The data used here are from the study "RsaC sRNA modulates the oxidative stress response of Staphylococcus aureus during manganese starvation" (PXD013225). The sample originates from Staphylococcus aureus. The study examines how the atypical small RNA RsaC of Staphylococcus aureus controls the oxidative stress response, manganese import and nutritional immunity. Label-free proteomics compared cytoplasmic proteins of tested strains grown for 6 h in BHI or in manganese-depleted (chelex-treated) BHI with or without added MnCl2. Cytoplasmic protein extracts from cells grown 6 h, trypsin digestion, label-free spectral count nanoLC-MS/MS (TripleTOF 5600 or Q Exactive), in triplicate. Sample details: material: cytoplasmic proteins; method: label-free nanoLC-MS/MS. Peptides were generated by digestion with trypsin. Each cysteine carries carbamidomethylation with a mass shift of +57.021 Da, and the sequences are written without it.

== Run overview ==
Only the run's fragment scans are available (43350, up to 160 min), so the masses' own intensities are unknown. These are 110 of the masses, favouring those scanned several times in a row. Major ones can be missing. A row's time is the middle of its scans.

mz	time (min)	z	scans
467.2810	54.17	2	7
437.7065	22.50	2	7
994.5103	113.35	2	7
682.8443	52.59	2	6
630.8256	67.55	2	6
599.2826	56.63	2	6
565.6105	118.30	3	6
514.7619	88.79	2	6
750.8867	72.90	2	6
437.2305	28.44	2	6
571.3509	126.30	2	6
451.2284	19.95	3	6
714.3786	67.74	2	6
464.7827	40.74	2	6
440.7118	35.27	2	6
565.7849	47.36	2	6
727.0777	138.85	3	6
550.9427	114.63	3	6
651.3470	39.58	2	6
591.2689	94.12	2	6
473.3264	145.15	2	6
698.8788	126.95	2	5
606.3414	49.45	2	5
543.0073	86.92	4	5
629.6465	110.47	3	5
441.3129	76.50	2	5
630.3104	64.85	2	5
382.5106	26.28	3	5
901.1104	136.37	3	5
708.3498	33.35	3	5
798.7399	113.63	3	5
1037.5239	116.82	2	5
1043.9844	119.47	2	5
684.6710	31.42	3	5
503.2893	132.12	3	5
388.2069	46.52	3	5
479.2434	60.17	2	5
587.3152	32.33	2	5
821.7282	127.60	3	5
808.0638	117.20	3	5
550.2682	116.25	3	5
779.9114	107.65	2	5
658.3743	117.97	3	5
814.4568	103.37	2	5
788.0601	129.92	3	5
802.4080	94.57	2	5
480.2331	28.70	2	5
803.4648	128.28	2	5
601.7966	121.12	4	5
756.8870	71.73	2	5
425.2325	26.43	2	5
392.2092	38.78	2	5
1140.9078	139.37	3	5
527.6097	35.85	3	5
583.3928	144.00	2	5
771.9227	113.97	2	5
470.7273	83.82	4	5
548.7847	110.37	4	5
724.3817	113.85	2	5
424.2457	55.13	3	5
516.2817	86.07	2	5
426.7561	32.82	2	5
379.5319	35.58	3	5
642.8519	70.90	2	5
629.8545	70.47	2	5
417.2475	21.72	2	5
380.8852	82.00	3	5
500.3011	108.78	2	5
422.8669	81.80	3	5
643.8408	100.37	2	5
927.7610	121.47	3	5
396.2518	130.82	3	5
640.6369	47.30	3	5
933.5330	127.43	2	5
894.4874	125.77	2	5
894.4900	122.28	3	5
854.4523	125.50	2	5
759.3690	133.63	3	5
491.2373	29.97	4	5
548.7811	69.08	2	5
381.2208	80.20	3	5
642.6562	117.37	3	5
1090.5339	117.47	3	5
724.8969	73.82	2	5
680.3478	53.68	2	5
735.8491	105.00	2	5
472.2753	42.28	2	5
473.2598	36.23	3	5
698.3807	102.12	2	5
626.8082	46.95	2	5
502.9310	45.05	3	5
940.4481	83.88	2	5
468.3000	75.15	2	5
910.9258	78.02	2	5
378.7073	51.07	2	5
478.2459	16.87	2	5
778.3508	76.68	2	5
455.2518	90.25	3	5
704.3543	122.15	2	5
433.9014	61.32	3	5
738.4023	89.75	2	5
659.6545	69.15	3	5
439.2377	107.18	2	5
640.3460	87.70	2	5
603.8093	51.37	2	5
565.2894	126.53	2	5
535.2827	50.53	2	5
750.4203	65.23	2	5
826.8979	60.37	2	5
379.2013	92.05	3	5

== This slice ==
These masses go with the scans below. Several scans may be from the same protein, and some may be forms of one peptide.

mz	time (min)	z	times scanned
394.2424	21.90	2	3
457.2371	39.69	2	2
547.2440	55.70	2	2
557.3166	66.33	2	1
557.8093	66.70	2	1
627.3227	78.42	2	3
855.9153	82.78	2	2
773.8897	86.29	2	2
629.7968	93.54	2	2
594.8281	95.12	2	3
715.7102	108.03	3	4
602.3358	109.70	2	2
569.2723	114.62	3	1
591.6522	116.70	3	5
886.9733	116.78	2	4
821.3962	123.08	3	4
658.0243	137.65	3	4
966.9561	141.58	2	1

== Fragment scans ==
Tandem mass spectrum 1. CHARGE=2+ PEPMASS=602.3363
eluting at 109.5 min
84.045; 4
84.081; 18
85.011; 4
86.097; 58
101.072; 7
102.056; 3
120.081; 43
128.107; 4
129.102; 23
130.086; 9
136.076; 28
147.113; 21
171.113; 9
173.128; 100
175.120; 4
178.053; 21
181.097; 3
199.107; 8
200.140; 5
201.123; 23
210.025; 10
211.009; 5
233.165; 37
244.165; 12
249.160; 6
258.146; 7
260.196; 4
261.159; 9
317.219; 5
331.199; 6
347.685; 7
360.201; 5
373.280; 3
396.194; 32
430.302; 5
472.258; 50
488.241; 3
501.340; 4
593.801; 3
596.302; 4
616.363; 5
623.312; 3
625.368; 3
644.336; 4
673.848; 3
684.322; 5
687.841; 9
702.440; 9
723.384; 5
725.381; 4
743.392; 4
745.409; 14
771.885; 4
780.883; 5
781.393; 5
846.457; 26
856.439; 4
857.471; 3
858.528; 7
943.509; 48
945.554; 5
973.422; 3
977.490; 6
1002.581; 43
Shortlist:
1) IFPTEDALGIK	near certain
Protein: Sucrose-6-phosphate hydrolase (D7S40_12380, A0A641A664)
Matched peaks: 84.045 [immonium E-H2O] | 84.081 [immonium K-NH3] | 86.097 [immonium L/I] | 102.056 [immonium E] | 120.081 [immonium F] | 129.102 [y1-H2O] | 130.086 [y1-NH3] | 147.113 [y1] | 171.113 [internal LG] | 181.097 [internal PT-H2O] | 199.107 [internal PT] | 233.165 [a2] | 260.196 [y2] | 261.159 [b2] | 317.219 [y3] | 430.302 [y4] | 472.258 [y9^2] | 501.340 [y5] | 616.363 [y6] | 745.409 [y7] | 846.457 [y8] | 943.509 [y9]

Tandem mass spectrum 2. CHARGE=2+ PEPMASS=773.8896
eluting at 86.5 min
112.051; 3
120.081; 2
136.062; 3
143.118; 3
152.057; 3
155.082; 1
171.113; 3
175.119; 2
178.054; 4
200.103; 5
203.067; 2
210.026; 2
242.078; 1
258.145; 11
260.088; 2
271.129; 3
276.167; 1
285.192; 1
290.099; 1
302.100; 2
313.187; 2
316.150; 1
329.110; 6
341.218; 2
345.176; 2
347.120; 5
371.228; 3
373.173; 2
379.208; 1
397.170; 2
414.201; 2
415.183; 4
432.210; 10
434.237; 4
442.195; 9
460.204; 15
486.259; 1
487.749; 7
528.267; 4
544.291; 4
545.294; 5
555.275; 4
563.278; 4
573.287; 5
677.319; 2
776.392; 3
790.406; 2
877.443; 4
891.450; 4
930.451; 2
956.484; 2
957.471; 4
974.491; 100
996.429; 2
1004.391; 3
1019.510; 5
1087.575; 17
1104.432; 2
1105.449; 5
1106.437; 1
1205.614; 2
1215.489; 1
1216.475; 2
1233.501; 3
Shortlist:
1) SDSGLLPTNVEGTTR	near certain
Protein: Sucrose-6-phosphate hydrolase (D7S40_12380, A0A641A664)
Matched peaks: 175.119 [y1] | 203.067 [b2] | 242.078 [internal DSG-H2O] | 258.145 [internal SGL] | 260.088 [internal DSG] | 276.167 [y2] | 290.099 [b3] | 329.110 [b4-H2O] | 347.120 [b4] | 371.228 [internal SGLL] | 373.173 [internal DSGL] | 432.210 [a5] | 434.237 [y4] | 442.195 [b5-H2O] | 460.204 [b5] | 487.749 [y9^2] | 544.291 [y10^2] | 545.294 [a6] | 555.275 [b6-H2O] | 563.278 [y5] | 573.287 [b6] | 776.392 [y7] | 877.443 [y8] | 956.484 [y9-H2O] | 957.471 [y9-NH3] | 974.491 [y9] | 1087.575 [y10]
Apparently also in the isolation window: GIGDSVQTLNSSVDR [z=2] - 171.113 [b2] | 677.319 [y6] | 790.406 [y7] | 891.450 [y8] | 1019.510 [y9] | 1205.614 [y11]

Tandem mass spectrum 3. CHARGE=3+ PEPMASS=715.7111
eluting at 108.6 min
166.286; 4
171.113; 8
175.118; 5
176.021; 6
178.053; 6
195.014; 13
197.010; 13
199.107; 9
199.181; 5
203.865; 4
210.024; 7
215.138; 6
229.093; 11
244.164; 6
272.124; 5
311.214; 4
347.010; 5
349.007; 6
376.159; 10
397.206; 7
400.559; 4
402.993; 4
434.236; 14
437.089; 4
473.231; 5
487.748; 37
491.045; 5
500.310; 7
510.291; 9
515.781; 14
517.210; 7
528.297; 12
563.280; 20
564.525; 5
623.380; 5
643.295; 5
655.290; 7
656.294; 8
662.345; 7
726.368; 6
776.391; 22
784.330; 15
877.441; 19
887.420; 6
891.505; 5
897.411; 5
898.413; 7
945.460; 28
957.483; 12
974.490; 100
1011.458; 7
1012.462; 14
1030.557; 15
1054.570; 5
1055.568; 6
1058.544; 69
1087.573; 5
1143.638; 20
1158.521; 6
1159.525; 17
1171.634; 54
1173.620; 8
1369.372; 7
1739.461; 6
Against scan 2, the neutral mass is about 598.35 Da heavier. The peaks in common include scan 2's y1, y4, y5, y7, y8, y9, y9^2 and y10. Moved by the same mass: that scan's b4 to 945.460 (b9 here), b5 to 1058.544 (b10 here), b6 to 1171.634 (b11 here).
Shortlist:
1) ITLDRSDSGLLPTNVEGTTR	near certain
Protein: Sucrose-6-phosphate hydrolase (D7S40_12380, A0A641A664)
Matched peaks: 171.113 [internal GL] | 175.118 [y1] | 199.107 [internal PT] | 215.138 [b2] | 434.236 [y4] | 473.231 [b9^2] | 487.748 [y9^2] | 563.280 [y5] | 662.345 [y6] | 776.391 [y7] | 877.441 [y8] | 945.460 [b9] | 957.483 [y18-NH3^2] | 974.490 [y9] | 1030.557 [a10] | 1058.544 [b10] | 1087.573 [y10] | 1143.638 [a11] | 1171.634 [b11]

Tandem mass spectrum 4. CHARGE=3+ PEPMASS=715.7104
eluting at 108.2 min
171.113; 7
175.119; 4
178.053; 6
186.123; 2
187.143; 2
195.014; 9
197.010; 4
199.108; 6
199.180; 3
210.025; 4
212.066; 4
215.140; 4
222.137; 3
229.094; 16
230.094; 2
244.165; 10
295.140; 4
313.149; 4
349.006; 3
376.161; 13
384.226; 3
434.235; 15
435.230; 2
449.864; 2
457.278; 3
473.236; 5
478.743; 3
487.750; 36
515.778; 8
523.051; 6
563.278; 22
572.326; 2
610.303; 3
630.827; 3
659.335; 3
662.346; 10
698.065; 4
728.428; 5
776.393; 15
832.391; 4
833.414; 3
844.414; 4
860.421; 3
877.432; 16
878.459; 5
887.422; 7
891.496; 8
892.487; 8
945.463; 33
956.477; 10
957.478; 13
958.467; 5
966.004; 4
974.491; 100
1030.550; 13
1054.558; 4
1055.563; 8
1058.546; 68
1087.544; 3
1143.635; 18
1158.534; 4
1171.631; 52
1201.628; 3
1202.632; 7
Same precursor as scan 3 and at about the same time. Recurring here: scan 3's y1, y4, y5, y6, y7, y8, y9 and y9^2.
Shortlist:
1) ITLDRSDSGLLPTNVEGTTR	near certain
Protein: Sucrose-6-phosphate hydrolase (D7S40_12380, A0A641A664)
Matched peaks: 171.113 [internal GL] | 175.119 [y1] | 187.143 [a2] | 199.108 [internal PT] | 215.140 [b2] | 295.140 [internal PTN-H2O] | 313.149 [internal PTN] | 434.235 [y4] | 473.236 [b9^2] | 478.743 [y9-H2O^2] | 487.750 [y9^2] | 563.278 [y5] | 662.346 [y6] | 776.393 [y7] | 877.432 [y8] | 945.463 [b9] | 956.477 [y9-H2O] | 966.004 [y18^2] | 974.491 [y9] | 1030.550 [a10] | 1058.546 [b10] | 1143.635 [a11] | 1171.631 [b11]

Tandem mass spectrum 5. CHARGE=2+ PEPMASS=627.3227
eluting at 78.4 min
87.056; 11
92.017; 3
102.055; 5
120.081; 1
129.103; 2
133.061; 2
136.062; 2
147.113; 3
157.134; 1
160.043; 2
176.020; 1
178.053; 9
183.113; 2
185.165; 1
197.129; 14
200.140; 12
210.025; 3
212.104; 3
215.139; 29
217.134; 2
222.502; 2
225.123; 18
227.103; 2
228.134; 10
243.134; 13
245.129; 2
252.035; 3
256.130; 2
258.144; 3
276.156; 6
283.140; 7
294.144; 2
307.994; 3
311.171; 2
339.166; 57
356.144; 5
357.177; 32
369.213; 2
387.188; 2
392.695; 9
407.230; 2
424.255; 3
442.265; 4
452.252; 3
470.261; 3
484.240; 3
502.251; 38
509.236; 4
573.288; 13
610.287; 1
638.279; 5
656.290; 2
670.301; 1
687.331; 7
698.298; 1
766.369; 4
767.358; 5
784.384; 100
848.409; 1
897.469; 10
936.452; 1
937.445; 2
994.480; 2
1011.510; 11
Shortlist:
1) ELNLPNAPEEK	near certain
Protein: tRNA-binding domain-containing protein (pheT_3, A0A0Z0XGB4)
Matched peaks: 87.056 [immonium N] | 102.055 [a1] | 129.103 [y1-H2O] | 147.113 [y1] | 200.140 [internal LN-CO] | 212.104 [internal PN] | 215.139 [a2] | 225.123 [b2-H2O] | 227.103 [internal PE] | 228.134 [internal LN] | 243.134 [b2] | 258.144 [y2-H2O] | 276.156 [y2] | 283.140 [internal PNA] | 339.166 [b3-H2O] | 356.144 [internal PEE] | 357.177 [b3] | 387.188 [y3-H2O] | 392.695 [y7^2] | 442.265 [a4] | 452.252 [b4-H2O] | 470.261 [b4] | 484.240 [y4-H2O] | 502.251 [y4] | 509.236 [internal PNAPE] | 573.288 [y5] | 638.279 [internal PNAPEE] | 670.301 [y6-NH3] | 687.331 [y6] | 766.369 [y7-H2O] | 767.358 [y7-NH3] | 784.384 [y7] | 897.469 [y8] | 994.480 [y9-NH3] | 1011.510 [y9]

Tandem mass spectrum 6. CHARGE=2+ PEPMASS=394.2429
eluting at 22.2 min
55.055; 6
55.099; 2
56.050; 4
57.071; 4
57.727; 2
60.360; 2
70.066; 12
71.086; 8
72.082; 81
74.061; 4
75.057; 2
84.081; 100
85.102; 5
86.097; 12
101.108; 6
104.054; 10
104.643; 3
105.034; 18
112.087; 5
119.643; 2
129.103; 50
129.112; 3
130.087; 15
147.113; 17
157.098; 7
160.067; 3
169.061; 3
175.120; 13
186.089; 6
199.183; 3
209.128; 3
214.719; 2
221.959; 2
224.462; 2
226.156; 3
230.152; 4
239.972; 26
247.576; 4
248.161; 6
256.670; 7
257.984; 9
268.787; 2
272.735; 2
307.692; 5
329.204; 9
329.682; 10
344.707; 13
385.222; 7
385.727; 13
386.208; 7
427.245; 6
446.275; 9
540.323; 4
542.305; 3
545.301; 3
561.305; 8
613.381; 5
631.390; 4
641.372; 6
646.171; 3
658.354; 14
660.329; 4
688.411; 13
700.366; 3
Shortlist:
1) VGNRLTK	near certain
Protein: Aldo/keto reductase (G0Y27_09440, A0A6G4Q5C1)
Matched peaks: 72.082 [immonium V] | 74.061 [immonium T] | 84.081 [immonium K-NH3] | 86.097 [immonium L/I] | 101.108 [immonium K] | 112.087 [immonium R-NH3] | 129.103 [a2] | 130.087 [y1-NH3] | 147.113 [y1] | 157.098 [b2] | 230.152 [y2-H2O] | 248.161 [y2] | 344.707 [y6^2] | 385.727 [precursor-NH3^2] | 427.245 [b4] | 540.323 [b5] | 613.381 [y5-H2O] | 631.390 [y5] | 641.372 [b6] | 688.411 [y6]

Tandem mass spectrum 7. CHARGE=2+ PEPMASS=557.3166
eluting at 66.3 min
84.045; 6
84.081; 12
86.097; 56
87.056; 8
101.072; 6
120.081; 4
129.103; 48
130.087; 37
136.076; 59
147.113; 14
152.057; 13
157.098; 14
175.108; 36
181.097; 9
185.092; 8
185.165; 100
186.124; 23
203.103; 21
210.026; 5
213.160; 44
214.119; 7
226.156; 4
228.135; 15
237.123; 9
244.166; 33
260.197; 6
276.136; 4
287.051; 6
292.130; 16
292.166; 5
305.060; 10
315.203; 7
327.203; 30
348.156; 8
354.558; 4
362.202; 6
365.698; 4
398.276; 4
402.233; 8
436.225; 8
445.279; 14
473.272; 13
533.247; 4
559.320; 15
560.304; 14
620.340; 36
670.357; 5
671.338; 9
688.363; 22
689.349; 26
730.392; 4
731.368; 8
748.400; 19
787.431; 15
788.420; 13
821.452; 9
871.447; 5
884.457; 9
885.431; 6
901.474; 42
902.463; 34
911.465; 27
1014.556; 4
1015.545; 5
Shortlist:
1) VLNVENGQLK	near certain
Protein: Sucrose-6-phosphate hydrolase (D7S40_12380, A0A641A664)
Matched peaks: 84.045 [immonium E-H2O] | 84.081 [immonium K-NH3] | 86.097 [immonium L/I] | 87.056 [immonium N] | 101.072 [immonium Q] | 129.103 [y1-H2O] | 130.087 [y1-NH3] | 147.113 [y1] | 185.165 [a2] | 213.160 [b2] | 260.197 [y2] | 327.203 [b3] | 445.279 [y4] | 559.320 [y5] | 670.357 [y6-H2O] | 671.338 [y6-NH3] | 688.363 [y6] | 787.431 [y7] | 901.474 [y8] | 1014.556 [y9]
Apparently also in the isolation window: TTYQFASAPK [z=2] - 203.103 [b2] | 244.166 [y2] | 315.203 [y3] | 402.233 [y4] | 473.272 [y5] | 620.340 [y6] | 748.400 [y7] | 911.465 [y8]

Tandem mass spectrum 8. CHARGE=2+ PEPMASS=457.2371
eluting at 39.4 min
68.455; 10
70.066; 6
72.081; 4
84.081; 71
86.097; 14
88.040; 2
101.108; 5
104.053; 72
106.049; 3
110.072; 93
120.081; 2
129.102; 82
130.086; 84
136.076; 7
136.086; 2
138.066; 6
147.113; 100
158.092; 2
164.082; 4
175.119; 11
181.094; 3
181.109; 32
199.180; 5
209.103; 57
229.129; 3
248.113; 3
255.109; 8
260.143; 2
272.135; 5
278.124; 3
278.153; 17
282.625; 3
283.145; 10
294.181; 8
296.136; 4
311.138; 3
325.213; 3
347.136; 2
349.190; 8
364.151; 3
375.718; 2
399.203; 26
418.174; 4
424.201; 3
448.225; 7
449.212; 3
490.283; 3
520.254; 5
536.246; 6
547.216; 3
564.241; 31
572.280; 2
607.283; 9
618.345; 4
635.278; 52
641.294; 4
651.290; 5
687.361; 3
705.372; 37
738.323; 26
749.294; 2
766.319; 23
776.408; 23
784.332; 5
Shortlist:
1) HASQMIAR	near certain
Protein: Sucrose-6-phosphate hydrolase (D7S40_12380, A0A641A664)
Matched peaks: 86.097 [immonium L/I] | 104.053 [immonium M] | 110.072 [immonium H] | 158.092 [y1-NH3] | 175.119 [y1] | 181.109 [a2] | 209.103 [b2] | 229.129 [y2-NH3] | 278.124 [b5^2] | 296.136 [b3] | 418.174 [internal ASQM] | 424.201 [b4] | 448.225 [precursor-H2O^2] | 490.283 [y4] | 618.345 [y5] | 651.290 [b6-NH3] | 687.361 [y6-H2O] | 705.372 [y6] | 776.408 [y7]
Apparently also in the isolation window: DRYEAMK [z=2] - 147.113 [y1] | 272.135 [b2] | 278.153 [y2] | 349.190 [y3] | 564.241 [b4] | 635.278 [b5] | 641.294 [y5] | 766.319 [b6]

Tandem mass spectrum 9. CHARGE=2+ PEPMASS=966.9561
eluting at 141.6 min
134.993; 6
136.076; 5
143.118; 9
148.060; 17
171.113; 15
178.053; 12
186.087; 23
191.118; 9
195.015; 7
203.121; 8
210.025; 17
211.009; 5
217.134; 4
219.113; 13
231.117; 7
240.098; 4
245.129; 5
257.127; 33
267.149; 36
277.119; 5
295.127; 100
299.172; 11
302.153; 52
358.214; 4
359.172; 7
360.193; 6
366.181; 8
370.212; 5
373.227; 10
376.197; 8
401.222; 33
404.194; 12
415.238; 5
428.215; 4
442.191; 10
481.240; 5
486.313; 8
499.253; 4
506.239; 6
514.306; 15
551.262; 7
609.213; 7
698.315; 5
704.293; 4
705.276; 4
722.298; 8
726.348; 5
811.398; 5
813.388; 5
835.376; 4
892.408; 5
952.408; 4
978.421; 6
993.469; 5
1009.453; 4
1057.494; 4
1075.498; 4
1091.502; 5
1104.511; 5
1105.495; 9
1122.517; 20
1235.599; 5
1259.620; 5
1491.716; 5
Shortlist:
1) GIMVLNDSYEIGQAFFE	near certain
Protein: tRNA-binding domain-containing protein (pheT_3, A0A0Z0XGB4)
Matched peaks: 136.076 [immonium Y] | 143.118 [a2] | 148.060 [y1] | 171.113 [b2] | 186.087 [internal GQ] | 191.118 [internal AF-CO] | 203.121 [internal MV-CO] | 219.113 [internal AF] | 231.117 [internal MV] | 257.127 [internal GQA] | 277.119 [y2-H2O] | 295.127 [y2] | 299.172 [internal IGQ] | 302.153 [b3] | 366.181 [internal AFF] | 370.212 [internal IGQA] | 373.227 [a4] | 401.222 [b4] | 404.194 [internal GQAF] | 428.215 [internal EIGQ] | 486.313 [a5] | 514.306 [b5] | 698.315 [y6] | 726.348 [b7-NH3] | 811.398 [y7] | 813.388 [b8-NH3] | 993.469 [b9] | 1104.511 [b10-H2O] | 1105.495 [b10-NH3] | 1122.517 [b10] | 1235.599 [b11] | 1491.716 [b14]

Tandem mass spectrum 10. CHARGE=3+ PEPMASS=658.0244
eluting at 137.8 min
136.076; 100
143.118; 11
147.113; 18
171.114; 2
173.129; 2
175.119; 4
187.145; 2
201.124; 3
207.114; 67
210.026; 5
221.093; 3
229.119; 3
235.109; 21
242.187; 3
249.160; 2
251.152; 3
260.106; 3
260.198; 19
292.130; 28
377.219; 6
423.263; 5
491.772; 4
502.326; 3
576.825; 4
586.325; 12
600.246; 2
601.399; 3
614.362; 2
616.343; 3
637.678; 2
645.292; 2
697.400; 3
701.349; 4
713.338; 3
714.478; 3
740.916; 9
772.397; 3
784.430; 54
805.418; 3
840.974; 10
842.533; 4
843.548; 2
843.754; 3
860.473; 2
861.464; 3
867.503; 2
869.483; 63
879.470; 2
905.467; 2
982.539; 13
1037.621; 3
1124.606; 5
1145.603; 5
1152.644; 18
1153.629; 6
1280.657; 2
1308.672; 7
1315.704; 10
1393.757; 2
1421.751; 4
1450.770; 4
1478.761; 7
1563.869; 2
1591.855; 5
Shortlist:
1) AYGISSIRPNVIDYYLK	near certain
Protein: Aldo/keto reductase (G0Y27_09440, A0A6G4Q5C1)
Matched peaks: 136.076 [immonium Y] | 143.118 [internal GI-CO] | 147.113 [y1] | 171.114 [internal GI] | 173.129 [internal IS-CO] | 201.124 [internal IS] | 207.114 [a2] | 221.093 [internal YG] | 229.119 [internal ID] | 235.109 [b2] | 242.187 [y2-H2O] | 260.198 [y2] | 292.130 [b3] | 423.263 [y3] | 586.325 [y4] | 697.400 [y11^2] | 701.349 [y5] | 740.916 [y12^2] | 784.430 [y13^2] | 840.974 [y14^2] | 860.473 [y15-H2O^2] | 869.483 [y15^2] | 1124.606 [y9]

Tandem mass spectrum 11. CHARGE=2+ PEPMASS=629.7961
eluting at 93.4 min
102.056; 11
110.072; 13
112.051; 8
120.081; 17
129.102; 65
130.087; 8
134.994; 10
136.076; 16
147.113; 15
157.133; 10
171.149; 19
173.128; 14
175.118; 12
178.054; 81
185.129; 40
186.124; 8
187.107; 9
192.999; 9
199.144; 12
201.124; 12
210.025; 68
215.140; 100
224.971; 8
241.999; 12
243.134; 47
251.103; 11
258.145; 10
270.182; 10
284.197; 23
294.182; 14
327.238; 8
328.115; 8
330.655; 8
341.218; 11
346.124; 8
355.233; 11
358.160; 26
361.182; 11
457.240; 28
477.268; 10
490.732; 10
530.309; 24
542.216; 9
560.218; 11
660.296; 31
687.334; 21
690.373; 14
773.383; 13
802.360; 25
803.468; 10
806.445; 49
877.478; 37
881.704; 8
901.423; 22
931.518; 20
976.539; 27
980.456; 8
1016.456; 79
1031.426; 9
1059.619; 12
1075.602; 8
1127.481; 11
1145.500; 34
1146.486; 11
Shortlist:
1) IEDVDTEYFK	near certain
Protein: Sucrose-6-phosphate hydrolase (D7S40_12380, A0A641A664)
Matched peaks: 102.056 [immonium E] | 120.081 [immonium F] | 129.102 [y1-H2O] | 130.087 [y1-NH3] | 136.076 [immonium Y] | 147.113 [y1] | 215.140 [a2] | 243.134 [b2] | 294.182 [y2] | 328.115 [internal DTE-H2O] | 346.124 [internal DTE] | 358.160 [b3] | 457.240 [y3] | 687.334 [y5] | 901.423 [y7] | 1016.456 [y8] | 1127.481 [y9-H2O] | 1145.500 [y9]
Apparently also in the isolation window: IAVVAPTYAGGLK [z=2] - 185.129 [b2] | 284.197 [b3] | 806.445 [y8] | 877.478 [y9] | 976.539 [y10]

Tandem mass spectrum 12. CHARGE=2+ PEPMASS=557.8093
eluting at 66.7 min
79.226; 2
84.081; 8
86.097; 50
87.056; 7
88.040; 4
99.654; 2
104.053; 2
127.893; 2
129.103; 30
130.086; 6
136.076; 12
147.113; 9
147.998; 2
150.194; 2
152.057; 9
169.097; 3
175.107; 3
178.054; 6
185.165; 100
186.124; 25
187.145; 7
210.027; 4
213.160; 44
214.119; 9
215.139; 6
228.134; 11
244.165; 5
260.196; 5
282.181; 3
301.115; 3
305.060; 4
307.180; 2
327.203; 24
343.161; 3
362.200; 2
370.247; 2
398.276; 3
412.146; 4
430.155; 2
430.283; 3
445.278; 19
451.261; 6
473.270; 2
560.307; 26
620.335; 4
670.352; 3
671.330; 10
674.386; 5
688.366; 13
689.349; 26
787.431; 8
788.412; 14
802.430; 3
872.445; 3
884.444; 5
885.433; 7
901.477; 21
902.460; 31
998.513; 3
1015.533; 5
Compared with scan 7, the neutral mass is about 0.99 Da heavier. Shared peaks include scan 7's b2, b3, y1, y2 and y4. Moved by the same mass: scan 7's y5 to 560.307, y6 to 689.349, y7 to 788.412, y8 to 902.460, y9 to 1015.533.
Shortlist:
1) VLNVEN(deam)GQLK	near certain
Protein: Sucrose-6-phosphate hydrolase (D7S40_12380, A0A641A664)
Matched peaks: 84.081 [immonium K-NH3] | 86.097 [immonium L/I] | 87.056 [immonium N] | 129.103 [y1-H2O] | 130.086 [y1-NH3] | 147.113 [y1] | 185.165 [a2] | 186.124 [internal NV-CO] | 213.160 [b2] | 214.119 [internal NV] | 228.134 [internal LN] | 260.196 [y2] | 301.115 [internal N(deam)GQ] | 327.203 [b3] | 343.161 [internal NVE] | 370.247 [y3-H2O] | 430.155 [internal EN(deam)GQ] | 445.278 [y4] | 560.307 [y5] | 671.330 [y6-H2O] | 689.349 [y6] | 788.412 [y7] | 884.444 [y8-H2O] | 885.433 [y8-NH3] | 902.460 [y8] | 998.513 [y9-NH3] | 1015.533 [y9]

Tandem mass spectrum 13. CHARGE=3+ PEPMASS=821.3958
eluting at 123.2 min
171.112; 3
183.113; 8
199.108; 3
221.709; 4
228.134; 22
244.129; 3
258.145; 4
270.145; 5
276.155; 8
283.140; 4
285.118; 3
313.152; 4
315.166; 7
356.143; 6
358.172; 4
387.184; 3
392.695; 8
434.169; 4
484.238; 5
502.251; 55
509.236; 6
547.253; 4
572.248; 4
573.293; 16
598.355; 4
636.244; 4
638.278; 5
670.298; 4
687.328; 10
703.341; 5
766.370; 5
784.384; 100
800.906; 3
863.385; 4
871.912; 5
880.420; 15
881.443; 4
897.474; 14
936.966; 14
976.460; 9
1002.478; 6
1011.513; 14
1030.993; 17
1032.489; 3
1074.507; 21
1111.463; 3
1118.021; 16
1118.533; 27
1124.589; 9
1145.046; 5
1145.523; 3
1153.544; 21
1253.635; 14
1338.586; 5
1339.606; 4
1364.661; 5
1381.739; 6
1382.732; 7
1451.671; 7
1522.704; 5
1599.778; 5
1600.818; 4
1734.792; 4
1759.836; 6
Relative to scan 5, the neutral mass is about 1208.53 Da heavier. Shared peaks include scan 5's y2, y4, y5, y6, y7, y7^2, y8 and y9. Shifted by that mass: scan 5's b2 to 1451.671 (b14 here).
Shortlist:
1) GVASSGMICSMKELNLPNAPEEK	near certain
Protein: tRNA-binding domain-containing protein (pheT_3, A0A0Z0XGB4)
Matched peaks: 171.112 [internal VA] | 228.134 [b3] | 258.145 [y2-H2O] | 276.155 [y2] | 283.140 [internal PNA] | 315.166 [b4] | 356.143 [internal PEE] | 387.184 [y3-H2O] | 392.695 [y7^2] | 484.238 [y4-H2O] | 502.251 [y4] | 509.236 [internal PNAPE] | 572.248 [b7-H2O] | 573.293 [y5] | 638.278 [internal PNAPEE] | 670.298 [y6-NH3] | 687.328 [y6] | 703.341 [b8] | 766.370 [y7-H2O] | 784.384 [y7] | 863.385 [b9] | 871.912 [y15-NH3^2] | 880.420 [y15^2] | 897.474 [y8] | 936.966 [y16^2] | 1002.478 [y17^2] | 1011.513 [y9] | 1030.993 [y18^2] | 1074.507 [y19^2] | 1118.021 [y20^2] | 1118.533 [y20^2 13C] | 1124.589 [y10] | 1145.046 [y21-NH3^2] | 1153.544 [y21^2] | 1253.635 [y11] | 1338.586 [b13] | 1381.739 [y12] | 1382.732 [y12 13C] | 1451.671 [b14] | 1759.836 [y15]

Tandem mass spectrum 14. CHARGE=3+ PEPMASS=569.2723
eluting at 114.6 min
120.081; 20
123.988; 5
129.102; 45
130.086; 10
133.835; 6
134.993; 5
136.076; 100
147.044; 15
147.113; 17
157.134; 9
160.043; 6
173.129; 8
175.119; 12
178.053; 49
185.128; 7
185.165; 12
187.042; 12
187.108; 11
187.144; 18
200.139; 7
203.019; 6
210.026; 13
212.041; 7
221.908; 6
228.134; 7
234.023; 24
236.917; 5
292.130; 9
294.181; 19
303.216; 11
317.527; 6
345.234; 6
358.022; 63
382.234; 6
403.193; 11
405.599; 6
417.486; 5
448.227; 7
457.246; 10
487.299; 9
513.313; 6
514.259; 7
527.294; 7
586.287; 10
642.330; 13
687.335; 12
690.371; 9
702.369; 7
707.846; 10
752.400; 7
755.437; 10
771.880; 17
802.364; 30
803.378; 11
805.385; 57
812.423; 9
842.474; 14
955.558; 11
Against scan 11, this peptide measures about 447.22 Da heavier. The peaks in common include scan 11's y1, y2, y3 and y5. Shifted by that mass: that scan's b3 to 805.385 (b6 here).
Shortlist:
1) YQRIEDVDTEYFK	near certain
Protein: Sucrose-6-phosphate hydrolase (D7S40_12380, A0A641A664)
Matched peaks: 120.081 [immonium F] | 129.102 [y1-H2O] | 130.086 [y1-NH3] | 136.076 [immonium Y] | 147.113 [y1] | 292.130 [b2] | 294.181 [y2] | 403.193 [b6^2] | 448.227 [b3] | 457.246 [y3] | 514.259 [internal RIED] | 527.294 [internal QRIE] | 586.287 [y4] | 687.335 [y5] | 707.846 [y11^2] | 771.880 [y12^2] | 802.364 [y6] | 805.385 [b6]

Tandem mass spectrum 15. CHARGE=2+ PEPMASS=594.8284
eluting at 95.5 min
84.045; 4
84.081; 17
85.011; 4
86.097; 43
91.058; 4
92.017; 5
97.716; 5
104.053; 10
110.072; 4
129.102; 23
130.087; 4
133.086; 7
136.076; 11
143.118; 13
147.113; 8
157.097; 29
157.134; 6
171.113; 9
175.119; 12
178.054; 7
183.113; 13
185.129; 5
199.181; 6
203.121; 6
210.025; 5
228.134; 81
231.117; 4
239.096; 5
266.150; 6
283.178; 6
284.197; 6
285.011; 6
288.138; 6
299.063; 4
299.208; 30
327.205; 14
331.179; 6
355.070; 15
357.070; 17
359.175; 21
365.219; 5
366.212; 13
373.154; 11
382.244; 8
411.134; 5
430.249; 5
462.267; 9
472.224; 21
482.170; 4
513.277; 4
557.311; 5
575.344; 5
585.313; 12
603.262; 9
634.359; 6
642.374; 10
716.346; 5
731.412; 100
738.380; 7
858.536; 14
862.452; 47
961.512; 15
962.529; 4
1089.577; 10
Shortlist:
1) VGAVMPSGMVIK	near certain
Protein: tRNA-binding domain-containing protein (pheT_3, A0A0Z0XGB4)
Matched peaks: 84.081 [immonium K-NH3] | 86.097 [immonium L/I] | 104.053 [immonium M] | 129.102 [a2] | 130.087 [y1-NH3] | 143.118 [internal AV-CO] | 147.113 [y1] | 157.097 [b2] | 171.113 [internal AV] | 203.121 [internal VM-CO] | 228.134 [b3] | 231.117 [internal VM] | 288.138 [internal GMV] | 299.208 [a4] | 327.205 [b4] | 359.175 [internal GAVM] | 366.212 [y7^2] | 373.154 [internal MPSG] | 472.224 [internal PSGMV] | 634.359 [y6] | 731.412 [y7] | 862.452 [y8] | 961.512 [y9] | 1089.577 [y11]

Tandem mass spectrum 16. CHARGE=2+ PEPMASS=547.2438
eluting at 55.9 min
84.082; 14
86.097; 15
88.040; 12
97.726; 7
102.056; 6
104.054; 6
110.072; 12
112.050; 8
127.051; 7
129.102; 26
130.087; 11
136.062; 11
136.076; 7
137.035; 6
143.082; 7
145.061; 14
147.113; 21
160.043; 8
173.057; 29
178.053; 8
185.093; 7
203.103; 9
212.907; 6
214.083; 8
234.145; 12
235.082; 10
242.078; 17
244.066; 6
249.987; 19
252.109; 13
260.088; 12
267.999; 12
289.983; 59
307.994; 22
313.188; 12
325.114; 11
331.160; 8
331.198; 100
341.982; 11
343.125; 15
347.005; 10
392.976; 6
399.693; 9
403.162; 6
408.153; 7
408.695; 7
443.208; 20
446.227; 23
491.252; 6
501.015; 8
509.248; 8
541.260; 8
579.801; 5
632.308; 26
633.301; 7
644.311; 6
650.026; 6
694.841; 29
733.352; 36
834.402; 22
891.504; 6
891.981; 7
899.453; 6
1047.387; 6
Shortlist:
1) DGSTTWDPSK	near certain
Protein: Aldo/keto reductase (G0Y27_09440, A0A6G4Q5C1)
Matched peaks: 84.082 [immonium K-NH3] | 88.040 [a1] | 129.102 [y1-H2O] | 130.087 [y1-NH3] | 145.061 [a2] | 147.113 [y1] | 173.057 [b2] | 185.093 [internal PS] | 203.103 [internal TT] | 234.145 [y2] | 242.078 [b3-H2O] | 260.088 [b3] | 313.188 [y3-H2O] | 331.198 [y3] | 343.125 [b4-H2O] | 403.162 [internal TWD] | 408.695 [y7-H2O^2] | 446.227 [y4] | 632.308 [y5] | 733.352 [y6] | 834.402 [y7]

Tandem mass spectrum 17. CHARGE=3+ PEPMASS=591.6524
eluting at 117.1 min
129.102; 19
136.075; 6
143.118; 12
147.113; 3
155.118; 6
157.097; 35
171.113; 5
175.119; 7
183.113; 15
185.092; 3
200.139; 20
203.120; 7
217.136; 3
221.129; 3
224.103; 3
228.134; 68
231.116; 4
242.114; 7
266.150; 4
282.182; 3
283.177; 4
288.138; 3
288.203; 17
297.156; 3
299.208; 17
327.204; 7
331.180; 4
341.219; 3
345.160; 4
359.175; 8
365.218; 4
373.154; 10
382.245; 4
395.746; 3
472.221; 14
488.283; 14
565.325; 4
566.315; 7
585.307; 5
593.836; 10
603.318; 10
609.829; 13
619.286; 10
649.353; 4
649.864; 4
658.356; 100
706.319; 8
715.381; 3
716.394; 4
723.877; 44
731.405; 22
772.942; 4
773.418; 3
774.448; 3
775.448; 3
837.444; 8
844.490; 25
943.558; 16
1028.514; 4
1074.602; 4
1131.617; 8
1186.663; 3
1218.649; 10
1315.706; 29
Against scan 15, this peptide measures about 584.29 Da heavier. Shared peaks include scan 15's b2, b3 and b4. Moved by the same mass, divided by the ion's charge: scan 15's y1 to 731.405 (y6 here), y6 to 1218.649 (y11 here), y7 to 1315.706 (y12 here), y7^2 to 658.356 (y12^2 here).
Shortlist:
1) VGAVMPSGMVIKDAELR	near certain
Protein: tRNA-binding domain-containing protein (pheT_3, A0A0Z0XGB4)
Matched peaks: 129.102 [a2] | 143.118 [internal AV-CO] | 157.097 [b2] | 171.113 [internal AV] | 175.119 [y1] | 185.092 [internal PS] | 200.139 [a3] | 203.120 [internal VM-CO] | 224.103 [internal PSG-H2O] | 228.134 [b3] | 231.116 [internal VM] | 242.114 [internal PSG] | 288.138 [internal GMV] | 288.203 [y2] | 299.208 [a4] | 327.204 [b4] | 359.175 [internal GAVM] | 373.154 [internal MPSG] | 472.221 [internal PSGMV] | 488.283 [y4] | 566.315 [y10^2] | 585.307 [internal PSGMVI] | 609.829 [y11^2] | 649.353 [y12-H2O^2] | 658.356 [y12^2] | 723.877 [y13^2] | 731.405 [y6] | 773.418 [y14^2] | 837.444 [y16^2] | 844.490 [y7] | 943.558 [y8] | 1074.602 [y9] | 1131.617 [y10] | 1218.649 [y11] | 1315.706 [y12]

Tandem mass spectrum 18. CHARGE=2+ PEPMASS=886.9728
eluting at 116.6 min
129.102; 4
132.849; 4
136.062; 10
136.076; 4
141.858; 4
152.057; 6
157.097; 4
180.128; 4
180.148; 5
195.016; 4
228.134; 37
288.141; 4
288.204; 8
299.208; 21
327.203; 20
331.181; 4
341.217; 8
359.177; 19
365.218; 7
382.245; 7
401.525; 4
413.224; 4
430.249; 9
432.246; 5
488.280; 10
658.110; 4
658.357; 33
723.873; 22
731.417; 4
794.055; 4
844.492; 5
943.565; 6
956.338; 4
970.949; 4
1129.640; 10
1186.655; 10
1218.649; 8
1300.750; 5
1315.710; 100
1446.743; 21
Same neutral mass as scan 17, in a different charge state and at about the same time. Shared peaks include scan 17's y4, y6, y7, y8, y11, y12, y12^2 and y13^2.
Shortlist:
1) VGAVMPSGMVIKDAELR	near certain
Protein: tRNA-binding domain-containing protein (pheT_3, A0A0Z0XGB4)
Matched peaks: 129.102 [a2] | 157.097 [b2] | 228.134 [b3] | 288.204 [y2] | 299.208 [a4] | 327.203 [b4] | 359.177 [internal GAVM] | 488.280 [y4] | 658.357 [y12^2] | 723.873 [y13^2] | 731.417 [y6] | 844.492 [y7] | 943.565 [y8] | 1218.649 [y11] | 1315.710 [y12] | 1446.743 [y13]

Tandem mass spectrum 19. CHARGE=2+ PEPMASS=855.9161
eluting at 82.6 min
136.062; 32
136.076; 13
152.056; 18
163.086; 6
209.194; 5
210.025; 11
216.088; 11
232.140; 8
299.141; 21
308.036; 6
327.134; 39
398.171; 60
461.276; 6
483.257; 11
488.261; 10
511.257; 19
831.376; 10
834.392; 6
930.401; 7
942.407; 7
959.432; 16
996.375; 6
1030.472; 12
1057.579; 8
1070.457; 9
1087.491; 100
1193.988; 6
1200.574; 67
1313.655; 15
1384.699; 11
Shortlist:
1) YYAIIGAQNNDQQGR	near certain
Protein: Sucrose-6-phosphate hydrolase (D7S40_12380, A0A641A664)
Matched peaks: 136.076 [immonium Y] | 232.140 [y2] | 299.141 [a2] | 327.134 [b2] | 398.171 [b3] | 461.276 [internal YAII] | 488.261 [y4] | 511.257 [b4] | 831.376 [y7] | 942.407 [y8-NH3] | 959.432 [y8] | 1030.472 [y9] | 1070.457 [y10-NH3] | 1087.491 [y10] | 1200.574 [y11] | 1313.655 [y12] | 1384.699 [y13]

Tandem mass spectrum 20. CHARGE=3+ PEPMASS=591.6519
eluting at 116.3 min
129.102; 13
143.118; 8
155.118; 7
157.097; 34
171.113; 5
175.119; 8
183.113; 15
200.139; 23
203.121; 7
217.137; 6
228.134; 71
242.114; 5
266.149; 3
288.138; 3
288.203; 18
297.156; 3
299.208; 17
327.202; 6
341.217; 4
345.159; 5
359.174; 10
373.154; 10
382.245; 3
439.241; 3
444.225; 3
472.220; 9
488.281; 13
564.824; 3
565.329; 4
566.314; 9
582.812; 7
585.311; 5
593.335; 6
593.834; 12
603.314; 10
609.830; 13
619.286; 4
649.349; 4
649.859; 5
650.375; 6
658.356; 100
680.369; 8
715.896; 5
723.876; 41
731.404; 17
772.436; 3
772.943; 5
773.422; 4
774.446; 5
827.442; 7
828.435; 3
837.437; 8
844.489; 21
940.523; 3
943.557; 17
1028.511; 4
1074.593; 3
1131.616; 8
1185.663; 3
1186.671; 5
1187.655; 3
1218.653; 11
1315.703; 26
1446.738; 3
The same precursor as scan 17. Recurring here: that scan's y10, y10^2, y11, y11^2, y12, y12^2, y13^2 and y16^2.
Shortlist:
1) VGAVMPSGMVIKDAELR	near certain
Protein: tRNA-binding domain-containing protein (pheT_3, A0A0Z0XGB4)
Matched peaks: 129.102 [a2] | 143.118 [internal AV-CO] | 157.097 [b2] | 171.113 [internal AV] | 175.119 [y1] | 200.139 [a3] | 228.134 [b3] | 242.114 [internal PSG] | 288.138 [internal GMV] | 288.203 [y2] | 299.208 [a4] | 327.202 [b4] | 359.174 [internal GAVM] | 373.154 [internal MPSG] | 472.220 [internal PSGMV] | 488.281 [y4] | 566.314 [y10^2] | 585.311 [internal PSGMVI] | 603.314 [y5] | 609.830 [y11^2] | 649.349 [y12-H2O^2] | 658.356 [y12^2] | 723.876 [y13^2] | 731.404 [y6] | 828.435 [y16-H2O^2] | 837.437 [y16^2] | 844.489 [y7] | 943.557 [y8] | 1074.593 [y9] | 1131.616 [y10] | 1218.653 [y11] | 1315.703 [y12] | 1446.738 [y13]

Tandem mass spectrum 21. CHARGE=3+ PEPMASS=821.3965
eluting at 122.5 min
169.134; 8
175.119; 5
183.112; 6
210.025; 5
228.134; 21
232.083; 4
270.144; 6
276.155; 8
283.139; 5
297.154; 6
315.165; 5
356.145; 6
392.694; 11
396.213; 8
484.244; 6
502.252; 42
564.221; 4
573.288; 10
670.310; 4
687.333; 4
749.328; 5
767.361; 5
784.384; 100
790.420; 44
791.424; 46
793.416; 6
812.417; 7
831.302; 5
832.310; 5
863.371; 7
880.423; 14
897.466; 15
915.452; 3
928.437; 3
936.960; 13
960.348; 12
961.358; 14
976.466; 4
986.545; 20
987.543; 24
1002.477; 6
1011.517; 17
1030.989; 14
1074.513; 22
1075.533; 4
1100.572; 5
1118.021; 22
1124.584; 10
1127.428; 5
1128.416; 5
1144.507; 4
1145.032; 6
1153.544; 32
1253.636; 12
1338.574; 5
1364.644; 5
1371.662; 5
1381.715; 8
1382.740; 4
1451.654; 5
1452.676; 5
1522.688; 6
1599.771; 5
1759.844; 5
The same precursor as scan 13. Recurring here: that scan's y15, y15^2, y16^2, y17^2, y18^2, y19^2, y20^2 and y21^2.
Shortlist:
1) GVASSGMICSMKELNLPNAPEEK	near certain
Protein: tRNA-binding domain-containing protein (pheT_3, A0A0Z0XGB4)
Matched peaks: 228.134 [b3] | 276.155 [y2] | 283.139 [internal PNA] | 297.154 [b4-H2O] | 315.165 [b4] | 356.145 [internal PEE] | 392.694 [y7^2] | 484.244 [y4-H2O] | 502.252 [y4] | 573.288 [y5] | 670.310 [y6-NH3] | 687.333 [y6] | 767.361 [y7-NH3] | 784.384 [y7] | 863.371 [b9] | 880.423 [y15^2] | 897.466 [y8] | 928.437 [y16-NH3^2] | 936.960 [y16^2] | 1002.477 [y17^2] | 1011.517 [y9] | 1030.989 [y18^2] | 1074.513 [y19^2] | 1118.021 [y20^2] | 1124.584 [y10] | 1145.032 [y21-NH3^2] | 1153.544 [y21^2] | 1253.636 [y11] | 1338.574 [b13] | 1381.715 [y12] | 1451.654 [b14] | 1759.844 [y15]
Apparently also in the isolation window: FGHNEMDEPSITNPVPYQNIR [z=3] - 175.119 [y1] | 790.420 [y6] | 831.302 [b7] | 960.348 [b8] | 986.545 [y8]

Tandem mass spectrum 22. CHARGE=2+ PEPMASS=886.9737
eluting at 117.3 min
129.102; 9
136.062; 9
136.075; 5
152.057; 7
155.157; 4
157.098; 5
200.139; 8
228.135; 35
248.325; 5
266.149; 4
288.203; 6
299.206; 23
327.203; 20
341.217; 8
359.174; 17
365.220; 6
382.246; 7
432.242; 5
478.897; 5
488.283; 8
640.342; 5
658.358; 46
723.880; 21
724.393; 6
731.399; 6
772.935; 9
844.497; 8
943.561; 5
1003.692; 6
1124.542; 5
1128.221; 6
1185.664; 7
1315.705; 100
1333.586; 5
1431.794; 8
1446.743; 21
The same neutral mass as scan 20, in a different charge state. The peaks in common include scan 20's y4, y6, y7, y8, y12, y12^2, y13 and y13^2.
Shortlist:
1) VGAVMPSGMVIKDAELR	near certain
Protein: tRNA-binding domain-containing protein (pheT_3, A0A0Z0XGB4)
Matched peaks: 129.102 [a2] | 157.098 [b2] | 200.139 [a3] | 228.135 [b3] | 288.203 [y2] | 299.206 [a4] | 327.203 [b4] | 359.174 [internal GAVM] | 488.283 [y4] | 658.358 [y12^2] | 723.880 [y13^2] | 731.399 [y6] | 844.497 [y7] | 943.561 [y8] | 1315.705 [y12] | 1446.743 [y13]

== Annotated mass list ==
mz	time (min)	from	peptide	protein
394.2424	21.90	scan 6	VGNRLTK	Aldo/keto reductase (A0A6G4Q5C1)
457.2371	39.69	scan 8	HASQMIAR	Sucrose-6-phosphate hydrolase (A0A641A664)
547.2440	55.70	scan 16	DGSTTWDPSK	Aldo/keto reductase (A0A6G4Q5C1)
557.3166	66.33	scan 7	VLNVENGQLK	Sucrose-6-phosphate hydrolase (A0A641A664)
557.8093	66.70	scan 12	VLNVEN(deam)GQLK	Sucrose-6-phosphate hydrolase (A0A641A664)
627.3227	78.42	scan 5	ELNLPNAPEEK	tRNA-binding domain-containing protein (A0A0Z0XGB4)
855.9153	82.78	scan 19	YYAIIGAQNNDQQGR	Sucrose-6-phosphate hydrolase (A0A641A664)
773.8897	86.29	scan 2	SDSGLLPTNVEGTTR	Sucrose-6-phosphate hydrolase (A0A641A664)
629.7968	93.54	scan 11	IEDVDTEYFK	Sucrose-6-phosphate hydrolase (A0A641A664)
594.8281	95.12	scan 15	VGAVMPSGMVIK	tRNA-binding domain-containing protein (A0A0Z0XGB4)
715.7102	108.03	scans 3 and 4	ITLDRSDSGLLPTNVEGTTR	Sucrose-6-phosphate hydrolase (A0A641A664)
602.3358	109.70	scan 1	IFPTEDALGIK	Sucrose-6-phosphate hydrolase (A0A641A664)
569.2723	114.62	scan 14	YQRIEDVDTEYFK	Sucrose-6-phosphate hydrolase (A0A641A664)
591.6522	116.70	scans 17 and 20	VGAVMPSGMVIKDAELR	tRNA-binding domain-containing protein (A0A0Z0XGB4)
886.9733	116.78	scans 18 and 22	VGAVMPSGMVIKDAELR	tRNA-binding domain-containing protein (A0A0Z0XGB4)
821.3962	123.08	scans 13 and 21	GVASSGMICSMKELNLPNAPEEK	tRNA-binding domain-containing protein (A0A0Z0XGB4)
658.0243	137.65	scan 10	AYGISSIRPNVIDYYLK	Aldo/keto reductase (A0A6G4Q5C1)
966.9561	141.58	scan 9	GIMVLNDSYEIGQAFFE	tRNA-binding domain-containing protein (A0A0Z0XGB4)

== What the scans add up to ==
- Scans 1, 2, 3, 4, 7, 8, 11, 12, 14 and 19: 8 peptides of Sucrose-6-phosphate hydrolase (D7S40_12380, A0A641A664). These scans cover residues 10-22, 134-141, 179-193, 326-335, 408-427 and 462-472 of its 494 residues.
- Scans 5, 9, 13, 15, 17, 18, 20, 21 and 22: 5 peptides of tRNA-binding domain-containing protein (pheT_3, A0A0Z0XGB4). These scans cover residues 156-212 of its 212 residues.
- Scans 6, 10 and 16: 3 peptides of Aldo/keto reductase (G0Y27_09440, A0A6G4Q5C1). These scans cover residues 78-94 and 145-161 of its 302 residues.